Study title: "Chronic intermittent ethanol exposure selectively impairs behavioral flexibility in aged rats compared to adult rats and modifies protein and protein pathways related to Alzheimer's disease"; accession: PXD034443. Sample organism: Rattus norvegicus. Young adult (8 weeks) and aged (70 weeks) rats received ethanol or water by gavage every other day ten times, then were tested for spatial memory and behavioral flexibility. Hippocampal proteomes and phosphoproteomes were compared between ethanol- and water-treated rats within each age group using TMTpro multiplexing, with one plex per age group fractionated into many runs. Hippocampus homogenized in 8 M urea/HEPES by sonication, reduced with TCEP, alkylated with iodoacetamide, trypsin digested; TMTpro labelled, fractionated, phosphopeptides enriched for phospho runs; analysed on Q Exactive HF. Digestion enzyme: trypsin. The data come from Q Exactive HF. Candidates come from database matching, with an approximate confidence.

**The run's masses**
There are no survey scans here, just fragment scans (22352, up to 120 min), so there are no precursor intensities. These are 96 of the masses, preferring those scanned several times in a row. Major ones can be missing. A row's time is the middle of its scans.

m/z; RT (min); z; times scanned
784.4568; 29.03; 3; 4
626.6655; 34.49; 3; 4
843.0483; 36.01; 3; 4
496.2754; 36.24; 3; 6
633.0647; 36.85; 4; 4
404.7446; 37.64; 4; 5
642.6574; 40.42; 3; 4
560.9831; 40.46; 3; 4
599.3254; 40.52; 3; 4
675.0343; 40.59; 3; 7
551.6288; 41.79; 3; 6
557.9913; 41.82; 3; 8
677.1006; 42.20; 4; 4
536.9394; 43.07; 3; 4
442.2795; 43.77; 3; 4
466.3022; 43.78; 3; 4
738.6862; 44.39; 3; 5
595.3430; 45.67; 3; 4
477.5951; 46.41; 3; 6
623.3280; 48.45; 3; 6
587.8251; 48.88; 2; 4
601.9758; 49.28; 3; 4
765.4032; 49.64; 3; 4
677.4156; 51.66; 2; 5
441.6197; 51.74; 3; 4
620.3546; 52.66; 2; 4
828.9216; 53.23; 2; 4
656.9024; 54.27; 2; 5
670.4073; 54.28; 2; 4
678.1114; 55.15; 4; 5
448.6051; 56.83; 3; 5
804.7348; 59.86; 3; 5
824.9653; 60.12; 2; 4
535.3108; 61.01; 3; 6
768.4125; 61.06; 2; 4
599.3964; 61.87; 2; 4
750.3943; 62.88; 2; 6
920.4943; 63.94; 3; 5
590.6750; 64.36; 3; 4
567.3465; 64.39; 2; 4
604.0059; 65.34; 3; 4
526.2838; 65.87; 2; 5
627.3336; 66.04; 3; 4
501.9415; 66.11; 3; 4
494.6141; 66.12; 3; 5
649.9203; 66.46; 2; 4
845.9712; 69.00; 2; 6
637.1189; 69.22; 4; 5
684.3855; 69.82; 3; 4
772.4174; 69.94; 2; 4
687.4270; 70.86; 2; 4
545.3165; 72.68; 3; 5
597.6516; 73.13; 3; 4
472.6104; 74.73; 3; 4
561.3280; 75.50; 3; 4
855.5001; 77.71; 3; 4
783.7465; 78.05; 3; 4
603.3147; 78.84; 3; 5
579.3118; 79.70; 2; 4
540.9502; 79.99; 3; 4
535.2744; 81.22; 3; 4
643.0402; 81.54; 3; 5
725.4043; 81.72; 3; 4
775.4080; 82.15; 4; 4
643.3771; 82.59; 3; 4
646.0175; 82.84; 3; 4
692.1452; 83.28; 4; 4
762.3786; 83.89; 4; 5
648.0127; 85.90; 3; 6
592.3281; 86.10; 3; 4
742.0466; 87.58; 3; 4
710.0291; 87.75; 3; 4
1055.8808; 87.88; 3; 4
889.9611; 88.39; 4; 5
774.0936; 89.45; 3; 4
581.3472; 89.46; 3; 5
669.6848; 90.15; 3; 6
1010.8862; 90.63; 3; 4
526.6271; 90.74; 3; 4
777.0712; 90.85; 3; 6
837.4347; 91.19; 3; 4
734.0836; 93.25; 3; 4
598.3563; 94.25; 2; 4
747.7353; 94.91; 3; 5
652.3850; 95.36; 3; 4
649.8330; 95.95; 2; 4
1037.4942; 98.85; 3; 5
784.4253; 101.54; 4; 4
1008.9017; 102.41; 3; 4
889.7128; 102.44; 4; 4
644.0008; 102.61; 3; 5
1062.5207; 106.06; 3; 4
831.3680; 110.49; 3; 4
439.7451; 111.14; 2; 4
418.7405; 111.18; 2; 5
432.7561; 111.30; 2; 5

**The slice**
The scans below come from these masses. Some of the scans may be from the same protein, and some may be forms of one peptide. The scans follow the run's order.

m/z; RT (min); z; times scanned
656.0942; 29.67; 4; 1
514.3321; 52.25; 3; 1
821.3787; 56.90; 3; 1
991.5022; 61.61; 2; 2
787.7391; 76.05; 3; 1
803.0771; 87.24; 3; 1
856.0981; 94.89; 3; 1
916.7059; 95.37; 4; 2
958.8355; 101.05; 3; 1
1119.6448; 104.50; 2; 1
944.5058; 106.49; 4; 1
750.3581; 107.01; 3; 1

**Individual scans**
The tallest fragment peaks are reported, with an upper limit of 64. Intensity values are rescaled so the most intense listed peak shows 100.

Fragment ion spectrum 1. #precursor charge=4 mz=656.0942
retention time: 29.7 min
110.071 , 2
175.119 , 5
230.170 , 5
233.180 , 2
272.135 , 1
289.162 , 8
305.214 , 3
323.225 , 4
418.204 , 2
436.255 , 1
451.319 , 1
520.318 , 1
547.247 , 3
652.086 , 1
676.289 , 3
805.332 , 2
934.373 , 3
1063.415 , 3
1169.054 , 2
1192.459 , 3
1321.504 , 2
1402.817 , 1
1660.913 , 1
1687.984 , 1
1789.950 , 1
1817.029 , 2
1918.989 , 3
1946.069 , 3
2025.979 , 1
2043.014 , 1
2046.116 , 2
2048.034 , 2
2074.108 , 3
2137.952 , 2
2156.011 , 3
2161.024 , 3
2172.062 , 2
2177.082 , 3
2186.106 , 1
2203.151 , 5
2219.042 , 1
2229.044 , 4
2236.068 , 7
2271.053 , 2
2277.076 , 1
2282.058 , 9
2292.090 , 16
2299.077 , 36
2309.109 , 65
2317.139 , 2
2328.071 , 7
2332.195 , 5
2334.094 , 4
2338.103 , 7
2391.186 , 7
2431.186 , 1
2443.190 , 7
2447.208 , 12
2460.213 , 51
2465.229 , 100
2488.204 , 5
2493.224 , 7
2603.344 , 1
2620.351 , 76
Assignment: (tmtpro)-MK(tmtpro)K(tmtpro)EEEEEEEENR
Posterior probability: 90%
Close rivals: nothing close
Protein: Family with sequence similarity 177, member A1 (Fam177a1, A0ABK0LN17)
Marked peaks: y1+ +R at 175.119, y2+ +N at 289.162, y3+ +E at 418.204, y4+ +E at 547.247, y5+ +E at 676.289, y6+ +E at 805.332, y7+ +E at 934.373, y8+ +E at 1063.415, y9+ +E at 1192.459, y10+ +E at 1321.504, y12+ +K(tmtpro)K(tmtpro) at 2186.106, b1+ +(tmtpro)-M at 436.255, b5+++ at 520.318, b6+ +E at 1687.984, b7+ +E at 1817.029, b8+ +E at 1946.069, y2-NH3+ at 272.135, cleaved tag at 305.214

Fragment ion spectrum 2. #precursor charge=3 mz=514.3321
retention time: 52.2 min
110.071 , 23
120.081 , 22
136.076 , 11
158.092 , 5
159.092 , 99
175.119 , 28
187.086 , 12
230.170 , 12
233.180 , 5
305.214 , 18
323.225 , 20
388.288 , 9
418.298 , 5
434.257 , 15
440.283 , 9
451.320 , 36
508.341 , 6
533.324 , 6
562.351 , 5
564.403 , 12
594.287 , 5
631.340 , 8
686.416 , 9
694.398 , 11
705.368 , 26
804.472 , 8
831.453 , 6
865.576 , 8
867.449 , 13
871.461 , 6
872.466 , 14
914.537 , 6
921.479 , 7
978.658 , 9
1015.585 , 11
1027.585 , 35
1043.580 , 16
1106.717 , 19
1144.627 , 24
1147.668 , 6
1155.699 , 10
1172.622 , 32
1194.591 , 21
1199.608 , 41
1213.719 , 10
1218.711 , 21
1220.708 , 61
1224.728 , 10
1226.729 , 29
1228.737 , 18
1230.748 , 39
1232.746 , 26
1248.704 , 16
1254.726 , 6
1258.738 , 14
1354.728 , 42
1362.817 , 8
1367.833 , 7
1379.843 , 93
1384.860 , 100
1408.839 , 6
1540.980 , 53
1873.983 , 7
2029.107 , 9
Assignment: (tmtpro)-K(tmtpro)QLQLFR
Posterior probability: 90%
Close rivals: nothing close
Protein: N-acetyltransferase 8 (Nat8, Q9QXT3) (or a close relative)
Marked peaks: y1+ +R at 175.119, y6+ at 804.472, b2+ +(tmtpro)-K(tmtpro)Q at 865.576, b3+ +L at 978.658, b4+ +Q at 1106.717, y1-NH3+ at 158.092, precursor+ at 1540.980, immonium F at 120.081, cleaved tag at 305.214

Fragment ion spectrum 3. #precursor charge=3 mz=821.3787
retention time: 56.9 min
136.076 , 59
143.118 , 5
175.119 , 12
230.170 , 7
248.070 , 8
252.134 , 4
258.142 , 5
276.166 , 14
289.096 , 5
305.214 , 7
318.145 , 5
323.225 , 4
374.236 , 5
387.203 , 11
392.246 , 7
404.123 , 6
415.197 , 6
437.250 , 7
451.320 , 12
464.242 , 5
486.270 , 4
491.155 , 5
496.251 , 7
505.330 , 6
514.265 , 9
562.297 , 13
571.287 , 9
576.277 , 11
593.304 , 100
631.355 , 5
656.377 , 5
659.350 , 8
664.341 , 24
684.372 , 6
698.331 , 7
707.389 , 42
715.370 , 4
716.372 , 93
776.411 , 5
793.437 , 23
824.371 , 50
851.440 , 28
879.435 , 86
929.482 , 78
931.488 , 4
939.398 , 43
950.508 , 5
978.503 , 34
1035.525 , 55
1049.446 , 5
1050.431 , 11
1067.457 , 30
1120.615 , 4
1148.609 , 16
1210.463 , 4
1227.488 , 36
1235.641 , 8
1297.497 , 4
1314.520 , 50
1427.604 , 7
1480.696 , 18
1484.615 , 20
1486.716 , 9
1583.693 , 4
Assignment: (tmtpro)-C(cam)PPGYVGLSC(cam)QDC(cam)APGYTR
Posterior probability: 99%
Close rivals: nothing close
Protein: Heparan sulfate proteoglycan 2 (Hspg2, F1LTJ5)
Marked peaks: y1+ +R at 175.119, y2+ +T at 276.166, y4+ +GY at 496.251, y5+ +P at 593.304, y6+ +A at 664.341, y7+ +C(cam) at 824.371, y8+ +D at 939.398, y9+ +Q at 1067.457, y10+ +C(cam) at 1227.488, y11+ +S at 1314.520, y12+ +L at 1427.604, y13+ +G at 1484.615, y14+ +V at 1583.693, b2+ +(tmtpro)-C(cam)P at 562.297, b3+ +P at 659.350, b4+ +G at 716.372, b5+ +Y at 879.435, b6+ +V at 978.503, b7+ +G at 1035.525, b8+ +L at 1148.609, b9+ +S at 1235.641, y5-NH3+ at 576.277, y9-H2O+ at 1049.446, y9-NH3+ at 1050.431, y10-NH3+ at 1210.463, y11-NH3+ at 1297.497, a1+ at 437.250, a3+ at 631.355, a5+ at 851.440, a6+ at 950.508, a8+ at 1120.615, internal SC(cam) at 248.070, internal PPG at 252.134, internal C(cam)Q at 289.096, internal PGY at 318.145, internal C(cam)QD at 404.123, internal PPGY at 415.197, internal SC(cam)QD at 491.155, internal PPGYV at 514.265, internal PPGYVG at 571.287, immonium Y at 136.076, cleaved tag at 305.214

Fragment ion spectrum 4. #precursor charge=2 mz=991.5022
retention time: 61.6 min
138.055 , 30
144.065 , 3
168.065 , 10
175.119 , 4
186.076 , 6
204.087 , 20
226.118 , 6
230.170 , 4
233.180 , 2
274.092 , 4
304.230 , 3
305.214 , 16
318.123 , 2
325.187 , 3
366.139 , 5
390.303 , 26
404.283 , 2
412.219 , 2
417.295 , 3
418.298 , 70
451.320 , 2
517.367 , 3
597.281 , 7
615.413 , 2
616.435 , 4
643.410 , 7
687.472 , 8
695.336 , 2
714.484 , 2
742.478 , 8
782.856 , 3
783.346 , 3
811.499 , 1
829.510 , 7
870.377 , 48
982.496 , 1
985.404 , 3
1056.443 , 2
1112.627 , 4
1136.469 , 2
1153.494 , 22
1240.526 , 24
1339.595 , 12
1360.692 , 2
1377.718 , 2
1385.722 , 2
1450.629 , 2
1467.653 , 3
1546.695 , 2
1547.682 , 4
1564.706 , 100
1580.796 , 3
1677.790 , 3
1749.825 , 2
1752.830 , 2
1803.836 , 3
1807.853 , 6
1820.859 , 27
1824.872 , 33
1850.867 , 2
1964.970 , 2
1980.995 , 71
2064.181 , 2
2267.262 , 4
Assignment: (tmtpro)-LPQVSPADSGEYVC(cam)R
Posterior probability: 99%
Close rivals: nothing close
Protein: Heparan sulfate proteoglycan 2 (Hspg2, F1LTJ5)
Marked peaks: y1+ +R at 175.119, y4+ +YVC(cam) at 597.281, y6+ +GE at 783.346, y7+ +S at 870.377, y8+ +D at 985.404, y9+ +A at 1056.443, y10+ +P at 1153.494, y11+ +S at 1240.526, y12+ +V at 1339.595, y13+ +Q at 1467.653, y14+ +P at 1564.706, y14++ at 782.856, b1+ +(tmtpro)-L at 418.298, b3+ +PQ at 643.410, b4+ +V at 742.478, b5+ +S at 829.510, b8+ +PAD at 1112.627, b11+ +SGE at 1385.722, y2-NH3+ at 318.123, y10-NH3+ at 1136.469, y13-NH3+ at 1450.629, y14-H2O+ at 1546.695, y14-NH3+ at 1547.682, b5-H2O+ at 811.499, a1+ at 390.303, a3+ at 615.413, a4+ at 714.484, precursor-H2O++ at 982.496, internal PQ at 226.118, internal PQV at 325.187, internal PQVS at 412.219, cleaved tag at 305.214

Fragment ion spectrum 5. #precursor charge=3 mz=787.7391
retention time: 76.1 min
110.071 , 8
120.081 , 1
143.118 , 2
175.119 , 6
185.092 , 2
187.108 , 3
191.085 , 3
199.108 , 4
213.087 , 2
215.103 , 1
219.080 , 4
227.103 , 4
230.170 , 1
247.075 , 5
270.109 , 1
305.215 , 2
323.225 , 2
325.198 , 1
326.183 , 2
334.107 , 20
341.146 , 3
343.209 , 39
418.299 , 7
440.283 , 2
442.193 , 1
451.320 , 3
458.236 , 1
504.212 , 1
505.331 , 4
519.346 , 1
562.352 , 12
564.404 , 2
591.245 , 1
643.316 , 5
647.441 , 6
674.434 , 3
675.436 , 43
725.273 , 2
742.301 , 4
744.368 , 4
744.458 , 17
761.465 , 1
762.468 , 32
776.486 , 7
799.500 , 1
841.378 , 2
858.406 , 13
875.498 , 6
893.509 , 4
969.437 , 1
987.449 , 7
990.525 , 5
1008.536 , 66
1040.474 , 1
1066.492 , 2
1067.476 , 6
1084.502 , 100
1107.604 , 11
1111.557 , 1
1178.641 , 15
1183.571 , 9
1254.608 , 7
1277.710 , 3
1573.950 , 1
Assignment: (tmtpro)-LSGISMDVAVPENTGQDPAR
Posterior probability: 99%
Close rivals: nothing close
Protein: Heparan sulfate proteoglycan 2 (Hspg2, F1LTJ5)
Marked peaks: y1+ +R at 175.119, y3+ +PA at 343.209, y4+ +D at 458.236, y6+ +GQ at 643.316, y7+ +T at 744.368, y8+ +N at 858.406, y9+ +E at 987.449, y10+ +P at 1084.502, y11+ +V at 1183.571, y12+ +A at 1254.608, b1+ +(tmtpro)-L at 418.299, b2+ +S at 505.331, b3+ +G at 562.352, b4+ +I at 675.436, b5+ +S at 762.468, b6+ +M at 893.509, b7+ +D at 1008.536, b8+ +V at 1107.604, b9+ +A at 1178.641, b10+ +V at 1277.710, y3-H2O+ at 325.198, y3-NH3+ at 326.183, y8-NH3+ at 841.378, y9-H2O+ at 969.437, y10-H2O+ at 1066.492, y10-NH3+ at 1067.476, b5-H2O+ at 744.458, b6-H2O+ at 875.498, b7-H2O+ at 990.525, a4+ at 647.441, internal DP-CO at 185.092, internal DV-CO at 187.108, internal SM-CO at 191.085, internal PE-CO at 199.108, internal DP at 213.087, internal DV at 215.103, internal SM at 219.080, internal PE at 227.103, internal MD at 247.075, internal SMD at 334.107, internal PEN at 341.146, internal PENT at 442.193, cleaved tag at 305.215

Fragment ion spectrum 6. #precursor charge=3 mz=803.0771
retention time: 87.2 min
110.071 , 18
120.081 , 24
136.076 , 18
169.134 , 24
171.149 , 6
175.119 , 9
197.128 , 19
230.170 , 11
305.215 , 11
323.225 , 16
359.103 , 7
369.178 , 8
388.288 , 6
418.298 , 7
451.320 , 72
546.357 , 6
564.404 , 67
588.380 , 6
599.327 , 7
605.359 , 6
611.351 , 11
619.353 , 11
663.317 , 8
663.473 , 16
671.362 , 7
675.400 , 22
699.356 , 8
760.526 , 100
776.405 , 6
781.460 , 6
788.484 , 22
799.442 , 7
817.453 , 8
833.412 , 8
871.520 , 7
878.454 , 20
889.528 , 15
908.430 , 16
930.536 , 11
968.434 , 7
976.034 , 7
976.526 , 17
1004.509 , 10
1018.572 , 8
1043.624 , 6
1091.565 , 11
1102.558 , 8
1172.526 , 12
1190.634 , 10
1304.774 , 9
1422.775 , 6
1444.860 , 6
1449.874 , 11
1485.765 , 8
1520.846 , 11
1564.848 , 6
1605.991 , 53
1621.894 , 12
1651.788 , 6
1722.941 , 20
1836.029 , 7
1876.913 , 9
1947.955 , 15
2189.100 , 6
Assignment: VVDTFQDYFGVC(cam)SEPVIK(tmtpro)
Posterior probability: 90%
Close rivals: nothing close
Protein: AP-3 complex subunit mu-2 (Ap3m2, P53678)
Marked peaks: y1+ +K(tmtpro) at 451.320, y2+ +I at 564.404, y3+ +V at 663.473, y4+ +P at 760.526, b8+ at 968.434, b10+ +FG at 1172.526, y10-NH3+ at 1422.775, a2+ at 171.149, immonium F at 120.081, immonium Y at 136.076, cleaved tag at 305.215

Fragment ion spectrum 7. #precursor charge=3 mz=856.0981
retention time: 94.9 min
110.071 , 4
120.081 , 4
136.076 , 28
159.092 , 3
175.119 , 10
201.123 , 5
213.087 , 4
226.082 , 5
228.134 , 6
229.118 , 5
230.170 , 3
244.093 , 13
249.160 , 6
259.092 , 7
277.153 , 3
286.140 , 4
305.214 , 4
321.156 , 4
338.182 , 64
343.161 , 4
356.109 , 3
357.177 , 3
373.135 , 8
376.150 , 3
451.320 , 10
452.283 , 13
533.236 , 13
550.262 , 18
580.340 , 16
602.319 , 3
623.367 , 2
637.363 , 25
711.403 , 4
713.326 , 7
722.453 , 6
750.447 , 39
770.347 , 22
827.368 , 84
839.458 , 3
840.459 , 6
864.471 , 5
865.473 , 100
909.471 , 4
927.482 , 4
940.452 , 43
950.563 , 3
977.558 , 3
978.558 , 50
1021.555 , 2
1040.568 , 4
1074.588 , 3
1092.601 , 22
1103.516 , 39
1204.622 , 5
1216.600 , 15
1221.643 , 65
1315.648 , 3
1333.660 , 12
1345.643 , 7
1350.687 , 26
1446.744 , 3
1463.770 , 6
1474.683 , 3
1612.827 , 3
Assignment: (tmtpro)-FQGLDLNEELYLGGYPDYR
Posterior probability: 99%
Close rivals: nothing close
Protein: Heparan sulfate proteoglycan 2 (Hspg2, F1LTJ5)
Marked peaks: y1+ +R at 175.119, y2+ +Y at 338.182, y4+ +PD at 550.262, y5+ +Y at 713.326, y6+ +G at 770.347, y7+ +G at 827.368, y8+ +L at 940.452, y9+ +Y at 1103.516, y10+ +L at 1216.600, y11+ +E at 1345.643, y12+ +E at 1474.683, b1+ +(tmtpro)-F at 452.283, b2+ +Q at 580.340, b3+ +G at 637.363, b4+ +L at 750.447, b5+ +D at 865.473, b6+ +L at 978.558, b7+ +N at 1092.601, b8+ +E at 1221.643, b9+ +E at 1350.687, b10+ +L at 1463.770, y2-NH3+ at 321.156, y4-NH3+ at 533.236, b7-H2O+ at 1074.588, b8-NH3+ at 1204.622, b9-NH3+ at 1333.660, b10-NH3+ at 1446.744, a4+ at 722.453, a6+ at 950.563, internal LD-CO at 201.123, internal PD at 213.087, internal NE-H2O at 226.082, internal LN at 228.134, internal LD at 229.118, internal NE at 244.093, internal LY-CO at 249.160, internal EE at 259.092, internal LY at 277.153, internal GLD at 286.140, internal DLN at 343.161, internal LNE at 357.177, internal NEE at 373.135, internal YPD at 376.150, immonium F at 120.081, immonium Y at 136.076, cleaved tag at 305.214

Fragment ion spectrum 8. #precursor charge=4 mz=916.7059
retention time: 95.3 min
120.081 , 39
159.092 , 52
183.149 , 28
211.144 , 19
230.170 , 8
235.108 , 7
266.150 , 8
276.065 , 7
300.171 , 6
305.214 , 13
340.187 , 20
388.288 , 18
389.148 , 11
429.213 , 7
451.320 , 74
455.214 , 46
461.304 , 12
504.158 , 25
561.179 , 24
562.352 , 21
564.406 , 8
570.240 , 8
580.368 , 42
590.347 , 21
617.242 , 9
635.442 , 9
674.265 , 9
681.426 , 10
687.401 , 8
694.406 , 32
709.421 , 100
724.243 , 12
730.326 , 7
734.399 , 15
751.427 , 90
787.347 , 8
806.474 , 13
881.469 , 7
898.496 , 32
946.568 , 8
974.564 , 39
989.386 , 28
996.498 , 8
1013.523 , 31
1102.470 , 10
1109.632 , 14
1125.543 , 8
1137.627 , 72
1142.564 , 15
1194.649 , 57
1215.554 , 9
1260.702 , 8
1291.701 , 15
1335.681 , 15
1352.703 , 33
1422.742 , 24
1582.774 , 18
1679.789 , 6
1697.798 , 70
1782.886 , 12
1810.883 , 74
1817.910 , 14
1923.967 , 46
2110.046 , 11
Assignment: FK(tmtpro)EPPAYGPMC(cam)DILWSDPLEDFGNEK(tmtpro)
Posterior probability: 98%
Close rivals: nothing close
Protein: Protein phosphatase 3 catalytic subunit alpha (Ppp3ca, P63329)
Marked peaks: y1+ +K(tmtpro) at 451.320, y3+ +NE at 694.406, y4+ +G at 751.427, y5+ +F at 898.496, y6+ +D at 1013.523, y7+ +E at 1142.564, y9+ +PL at 1352.703, b3+ +FK(tmtpro)E at 709.421, b4+ +P at 806.474, b6+ +PA at 974.564, b7+ +Y at 1137.627, b8+ +G at 1194.649, b9+ +P at 1291.701, b10+ +M at 1422.742, b11+ +C(cam) at 1582.774, b12+ +D at 1697.798, b13+ +I at 1810.883, b14+ +L at 1923.967, b15+ +W at 2110.046, y2-H2O+ at 562.352, y4-NH3+ at 734.399, y5-NH3+ at 881.469, y6-NH3+ at 996.498, y7-NH3+ at 1125.543, y9-NH3+ at 1335.681, b12-H2O+ at 1679.789, a3+ at 681.426, a6+ at 946.568, a7+ at 1109.632, a13+ at 1782.886, internal PL-CO at 183.149, internal PL at 211.144, internal AY at 235.108, internal PPA at 266.150, internal C(cam)D at 276.065, internal LW at 300.171, internal PLE at 340.187, internal C(cam)DI at 389.148, internal PPAY at 429.213, internal DPLE at 455.214, internal PMC(cam)D at 504.158, internal PMC(cam)DI at 617.242, internal PMC(cam)DIL at 730.326, immonium F at 120.081, immonium W at 159.092, cleaved tag at 305.214

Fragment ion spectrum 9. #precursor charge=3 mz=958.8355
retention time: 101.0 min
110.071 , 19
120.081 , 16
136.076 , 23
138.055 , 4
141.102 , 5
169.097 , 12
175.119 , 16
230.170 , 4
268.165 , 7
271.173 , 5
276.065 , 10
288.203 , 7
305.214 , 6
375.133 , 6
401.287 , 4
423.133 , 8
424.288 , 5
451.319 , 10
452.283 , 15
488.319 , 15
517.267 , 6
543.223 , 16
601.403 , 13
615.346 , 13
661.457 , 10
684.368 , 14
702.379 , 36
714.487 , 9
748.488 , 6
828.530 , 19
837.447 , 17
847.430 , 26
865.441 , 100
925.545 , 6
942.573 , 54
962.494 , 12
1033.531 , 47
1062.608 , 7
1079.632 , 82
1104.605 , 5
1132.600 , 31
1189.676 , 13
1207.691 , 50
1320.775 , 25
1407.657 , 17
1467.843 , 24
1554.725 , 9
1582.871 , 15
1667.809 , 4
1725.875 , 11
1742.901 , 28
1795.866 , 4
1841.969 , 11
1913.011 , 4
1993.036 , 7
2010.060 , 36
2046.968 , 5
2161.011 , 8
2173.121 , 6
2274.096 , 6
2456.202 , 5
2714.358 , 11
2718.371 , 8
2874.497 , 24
Assignment: (tmtpro)-FYSYPAVC(cam)DFLQHNNLLSILR
Posterior probability: 99%
Close rivals: nothing close
Protein: Protein phosphatase 3 catalytic subunit alpha (Ppp3ca, P63329)
Marked peaks: y1+ +R at 175.119, y2+ +L at 288.203, y3+ +I at 401.287, y4+ +S at 488.319, y5+ +L at 601.403, y6+ +L at 714.487, y7+ +N at 828.530, y8+ +N at 942.573, y9+ +H at 1079.632, y10+ +Q at 1207.691, y11+ +L at 1320.775, y12+ +F at 1467.843, y13+ +D at 1582.871, y14+ +C(cam) at 1742.901, y15+ +V at 1841.969, y16+ +A at 1913.011, y17+ +P at 2010.060, y18+ +Y at 2173.121, b1+ +(tmtpro)-F at 452.283, b2+ +Y at 615.346, b3+ +S at 702.379, b4+ +Y at 865.441, b5+ +P at 962.494, b6+ +A at 1033.531, b7+ +V at 1132.600, b9+ +C(cam)D at 1407.657, b10+ +F at 1554.725, b11+ +L at 1667.809, b12+ +Q at 1795.866, b14+ +HN at 2046.968, b15+ +N at 2161.011, b16+ +L at 2274.096, y2-NH3+ at 271.173, y8-NH3+ at 925.545, y9-NH3+ at 1062.608, y10-H2O+ at 1189.676, y14-NH3+ at 1725.875, y17-NH3+ at 1993.036, b3-H2O+ at 684.368, b4-H2O+ at 847.430, b18-H2O+ at 2456.202, a1+ at 424.288, a4+ at 837.447, a7+ at 1104.605, precursor+ at 2874.497, internal PA-CO at 141.102, internal PA at 169.097, internal PAV at 268.165, internal C(cam)D at 276.065, internal VC(cam)D at 375.133, internal C(cam)DF at 423.133, internal PAVC(cam)D at 543.223, immonium H at 110.071, immonium F at 120.081, immonium Y at 136.076, cleaved tag at 305.214

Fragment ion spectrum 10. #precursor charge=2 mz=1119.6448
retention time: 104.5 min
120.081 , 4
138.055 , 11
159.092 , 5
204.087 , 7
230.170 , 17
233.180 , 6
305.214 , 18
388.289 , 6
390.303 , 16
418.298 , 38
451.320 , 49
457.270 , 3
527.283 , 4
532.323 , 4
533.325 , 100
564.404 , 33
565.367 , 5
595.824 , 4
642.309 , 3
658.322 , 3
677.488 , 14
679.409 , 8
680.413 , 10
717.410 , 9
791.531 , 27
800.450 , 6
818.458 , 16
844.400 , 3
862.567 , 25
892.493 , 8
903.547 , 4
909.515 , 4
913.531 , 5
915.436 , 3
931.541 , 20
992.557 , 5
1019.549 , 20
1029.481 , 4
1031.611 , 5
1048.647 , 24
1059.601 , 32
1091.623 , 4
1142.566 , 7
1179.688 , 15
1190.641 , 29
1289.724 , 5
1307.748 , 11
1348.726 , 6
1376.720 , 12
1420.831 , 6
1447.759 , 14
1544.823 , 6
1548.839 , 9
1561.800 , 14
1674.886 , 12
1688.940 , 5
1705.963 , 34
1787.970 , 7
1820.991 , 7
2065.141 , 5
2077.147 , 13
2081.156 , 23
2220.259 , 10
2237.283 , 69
Assignment: (tmtpro)-IDPSTLQMWANILK(tmtpro)
Posterior probability: 99%
Close rivals: nothing close
Protein: a variant or close relative of UDP-N-acetylglucosamine--peptide N-acetylglucosaminyltransferase 110 kDa subunit (Ogt, P56558)
Marked peaks: y1+ +K(tmtpro) at 451.320, y2+ +L at 564.404, y3+ +I at 677.488, y4+ +N at 791.531, y5+ +A at 862.567, y6+ +W at 1048.647, y7+ +M at 1179.688, y8+ +Q at 1307.748, y9+ +L at 1420.831, y12+ +PST at 1705.963, y13+ +D at 1820.991, b1+ +(tmtpro)-I at 418.298, b2+ +D at 533.325, b4+ +PS at 717.410, b5+ +T at 818.458, b6+ +L at 931.541, b7+ +Q at 1059.601, b8+ +M at 1190.641, b9+ +W at 1376.720, b10+ +A at 1447.759, b11+ +N at 1561.800, b12+ +I at 1674.886, b13+ +L at 1787.970, y6-NH3+ at 1031.611, y12-NH3+ at 1688.940, b5-H2O+ at 800.450, b6-H2O+ at 913.531, a1+ at 390.303, a6+ at 903.547, a9+ at 1348.726, internal PSTLQ at 527.283, internal PSTLQM at 658.322, immonium W at 159.092, cleaved tag at 305.214

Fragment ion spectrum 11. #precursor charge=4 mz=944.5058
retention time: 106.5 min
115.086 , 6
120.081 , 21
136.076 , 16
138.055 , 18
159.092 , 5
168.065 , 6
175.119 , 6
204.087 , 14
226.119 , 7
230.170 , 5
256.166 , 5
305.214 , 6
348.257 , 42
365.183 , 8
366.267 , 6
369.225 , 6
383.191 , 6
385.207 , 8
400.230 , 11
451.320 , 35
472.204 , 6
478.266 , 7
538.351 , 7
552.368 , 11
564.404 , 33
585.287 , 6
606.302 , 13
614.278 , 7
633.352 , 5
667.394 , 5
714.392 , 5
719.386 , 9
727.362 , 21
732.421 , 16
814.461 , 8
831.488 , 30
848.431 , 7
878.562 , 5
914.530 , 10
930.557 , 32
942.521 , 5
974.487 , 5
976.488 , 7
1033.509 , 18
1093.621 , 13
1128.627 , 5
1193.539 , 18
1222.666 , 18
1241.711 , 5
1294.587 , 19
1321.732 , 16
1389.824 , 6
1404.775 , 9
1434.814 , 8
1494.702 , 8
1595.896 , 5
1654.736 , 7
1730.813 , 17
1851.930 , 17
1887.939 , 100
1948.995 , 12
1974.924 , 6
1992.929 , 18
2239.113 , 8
Assignment: (tmtpro)-DNVVVVYEVLEEM(ox)LDNGFPLATESNILK(tmtpro)
Posterior probability: 90%
Close rivals: nothing close
Protein: AP-3 complex subunit mu-2 (Ap3m2, P53678)
Marked peaks: y1+ +K(tmtpro) at 451.320, y2+ +L at 564.404, y5+ +SNI at 878.562, y10+ at 1389.824, b3+ +(tmtpro)-DNV at 633.352, b4+ +V at 732.421, b5+ +V at 831.488, b6+ +V at 930.557, b7+ +Y at 1093.621, b8+ +E at 1222.666, b9+ +V at 1321.732, b10+ +L at 1434.814, b17+ at 2239.113, b5-NH3+ at 814.461, immonium F at 120.081, immonium Y at 136.076, cleaved tag at 305.214

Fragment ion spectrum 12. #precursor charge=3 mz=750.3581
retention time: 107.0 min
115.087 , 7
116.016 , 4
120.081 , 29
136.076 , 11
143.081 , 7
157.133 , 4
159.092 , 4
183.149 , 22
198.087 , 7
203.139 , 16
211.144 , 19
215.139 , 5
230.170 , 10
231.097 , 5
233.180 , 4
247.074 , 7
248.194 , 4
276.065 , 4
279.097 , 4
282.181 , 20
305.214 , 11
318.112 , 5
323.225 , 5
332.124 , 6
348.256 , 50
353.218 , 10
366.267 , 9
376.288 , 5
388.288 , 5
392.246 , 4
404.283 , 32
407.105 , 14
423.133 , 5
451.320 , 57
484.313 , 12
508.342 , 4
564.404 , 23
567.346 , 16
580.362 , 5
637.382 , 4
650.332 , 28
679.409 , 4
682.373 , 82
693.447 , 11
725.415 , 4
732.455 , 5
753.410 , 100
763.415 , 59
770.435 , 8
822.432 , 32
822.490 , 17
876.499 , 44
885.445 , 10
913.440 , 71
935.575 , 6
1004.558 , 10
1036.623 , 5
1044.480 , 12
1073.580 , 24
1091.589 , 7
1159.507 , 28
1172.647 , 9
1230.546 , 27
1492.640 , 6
Assignment: (tmtpro)-VYDAC(cam)MDAFDC(cam)LPLAAL
Posterior probability: 99%
Close rivals: nothing close
Protein: Protein phosphatase 3 catalytic subunit alpha (Ppp3ca, P63329)
Marked peaks: y2+ +AL at 203.139, y5+ +PLA at 484.313, b1+ +(tmtpro)-V at 404.283, b2+ +Y at 567.346, b3+ +D at 682.373, b4+ +A at 753.410, b5+ +C(cam) at 913.440, b6+ +M at 1044.480, b7+ +D at 1159.507, b8+ +A at 1230.546, b10+ +FD at 1492.640, a1+ at 376.288, a4+ at 725.415, a5+ at 885.445, internal AA-CO at 115.087, internal AA at 143.081, internal LP-CO at 183.149, internal LP at 211.144, internal MD at 247.074, internal DC(cam) at 276.065, internal YD at 279.097, internal PLA at 282.181, internal MDA at 318.112, internal PLAA at 353.218, internal C(cam)MD at 407.105, internal FDC(cam) at 423.133, immonium F at 120.081, immonium Y at 136.076, cleaved tag at 305.214

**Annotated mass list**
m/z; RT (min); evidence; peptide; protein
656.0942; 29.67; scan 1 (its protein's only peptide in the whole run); (tmtpro)-MK(tmtpro)K(tmtpro)EEEEEEEENR; Fam177a1 (rests on one peptide)
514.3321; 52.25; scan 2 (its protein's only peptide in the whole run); (tmtpro)-K(tmtpro)QLQLFR; Nat8 (or a close relative) (rests on one peptide)
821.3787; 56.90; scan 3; (tmtpro)-C(cam)PPGYVGLSC(cam)QDC(cam)APGYTR; Hspg2
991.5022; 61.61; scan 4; (tmtpro)-LPQVSPADSGEYVC(cam)R; Hspg2
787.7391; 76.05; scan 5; (tmtpro)-LSGISMDVAVPENTGQDPAR; Hspg2
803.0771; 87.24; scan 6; VVDTFQDYFGVC(cam)SEPVIK(tmtpro); Ap3m2
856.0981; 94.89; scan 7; (tmtpro)-FQGLDLNEELYLGGYPDYR; Hspg2
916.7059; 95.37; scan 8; FK(tmtpro)EPPAYGPMC(cam)DILWSDPLEDFGNEK(tmtpro); Ppp3ca
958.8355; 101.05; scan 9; (tmtpro)-FYSYPAVC(cam)DFLQHNNLLSILR; Ppp3ca
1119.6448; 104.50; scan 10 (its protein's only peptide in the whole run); (tmtpro)-IDPSTLQMWANILK(tmtpro); a variant or close relative of Ogt (rests on one peptide)
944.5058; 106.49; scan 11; (tmtpro)-DNVVVVYEVLEEM(ox)LDNGFPLATESNILK(tmtpro); Ap3m2
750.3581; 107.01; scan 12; (tmtpro)-VYDAC(cam)MDAFDC(cam)LPLAAL; Ppp3ca

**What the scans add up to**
- Scans 3, 4, 5 and 7: 4 peptides of Heparan sulfate proteoglycan 2 (Hspg2, F1LTJ5). These scans cover residues 1118-1137, 1548-1566, 2119-2133 and 3805-3823 of its 4408 residues.
- Scans 6 and 11: 2 peptides of AP-3 complex subunit mu-2 (Ap3m2, P53678). These scans cover residues 86-131 of its 418 residues.
- Scans 8, 9 and 12: 3 peptides of Protein phosphatase 3 catalytic subunit alpha (Ppp3ca, P63329). These scans cover residues 174-190, 218-243 and 259-279 of its 521 residues.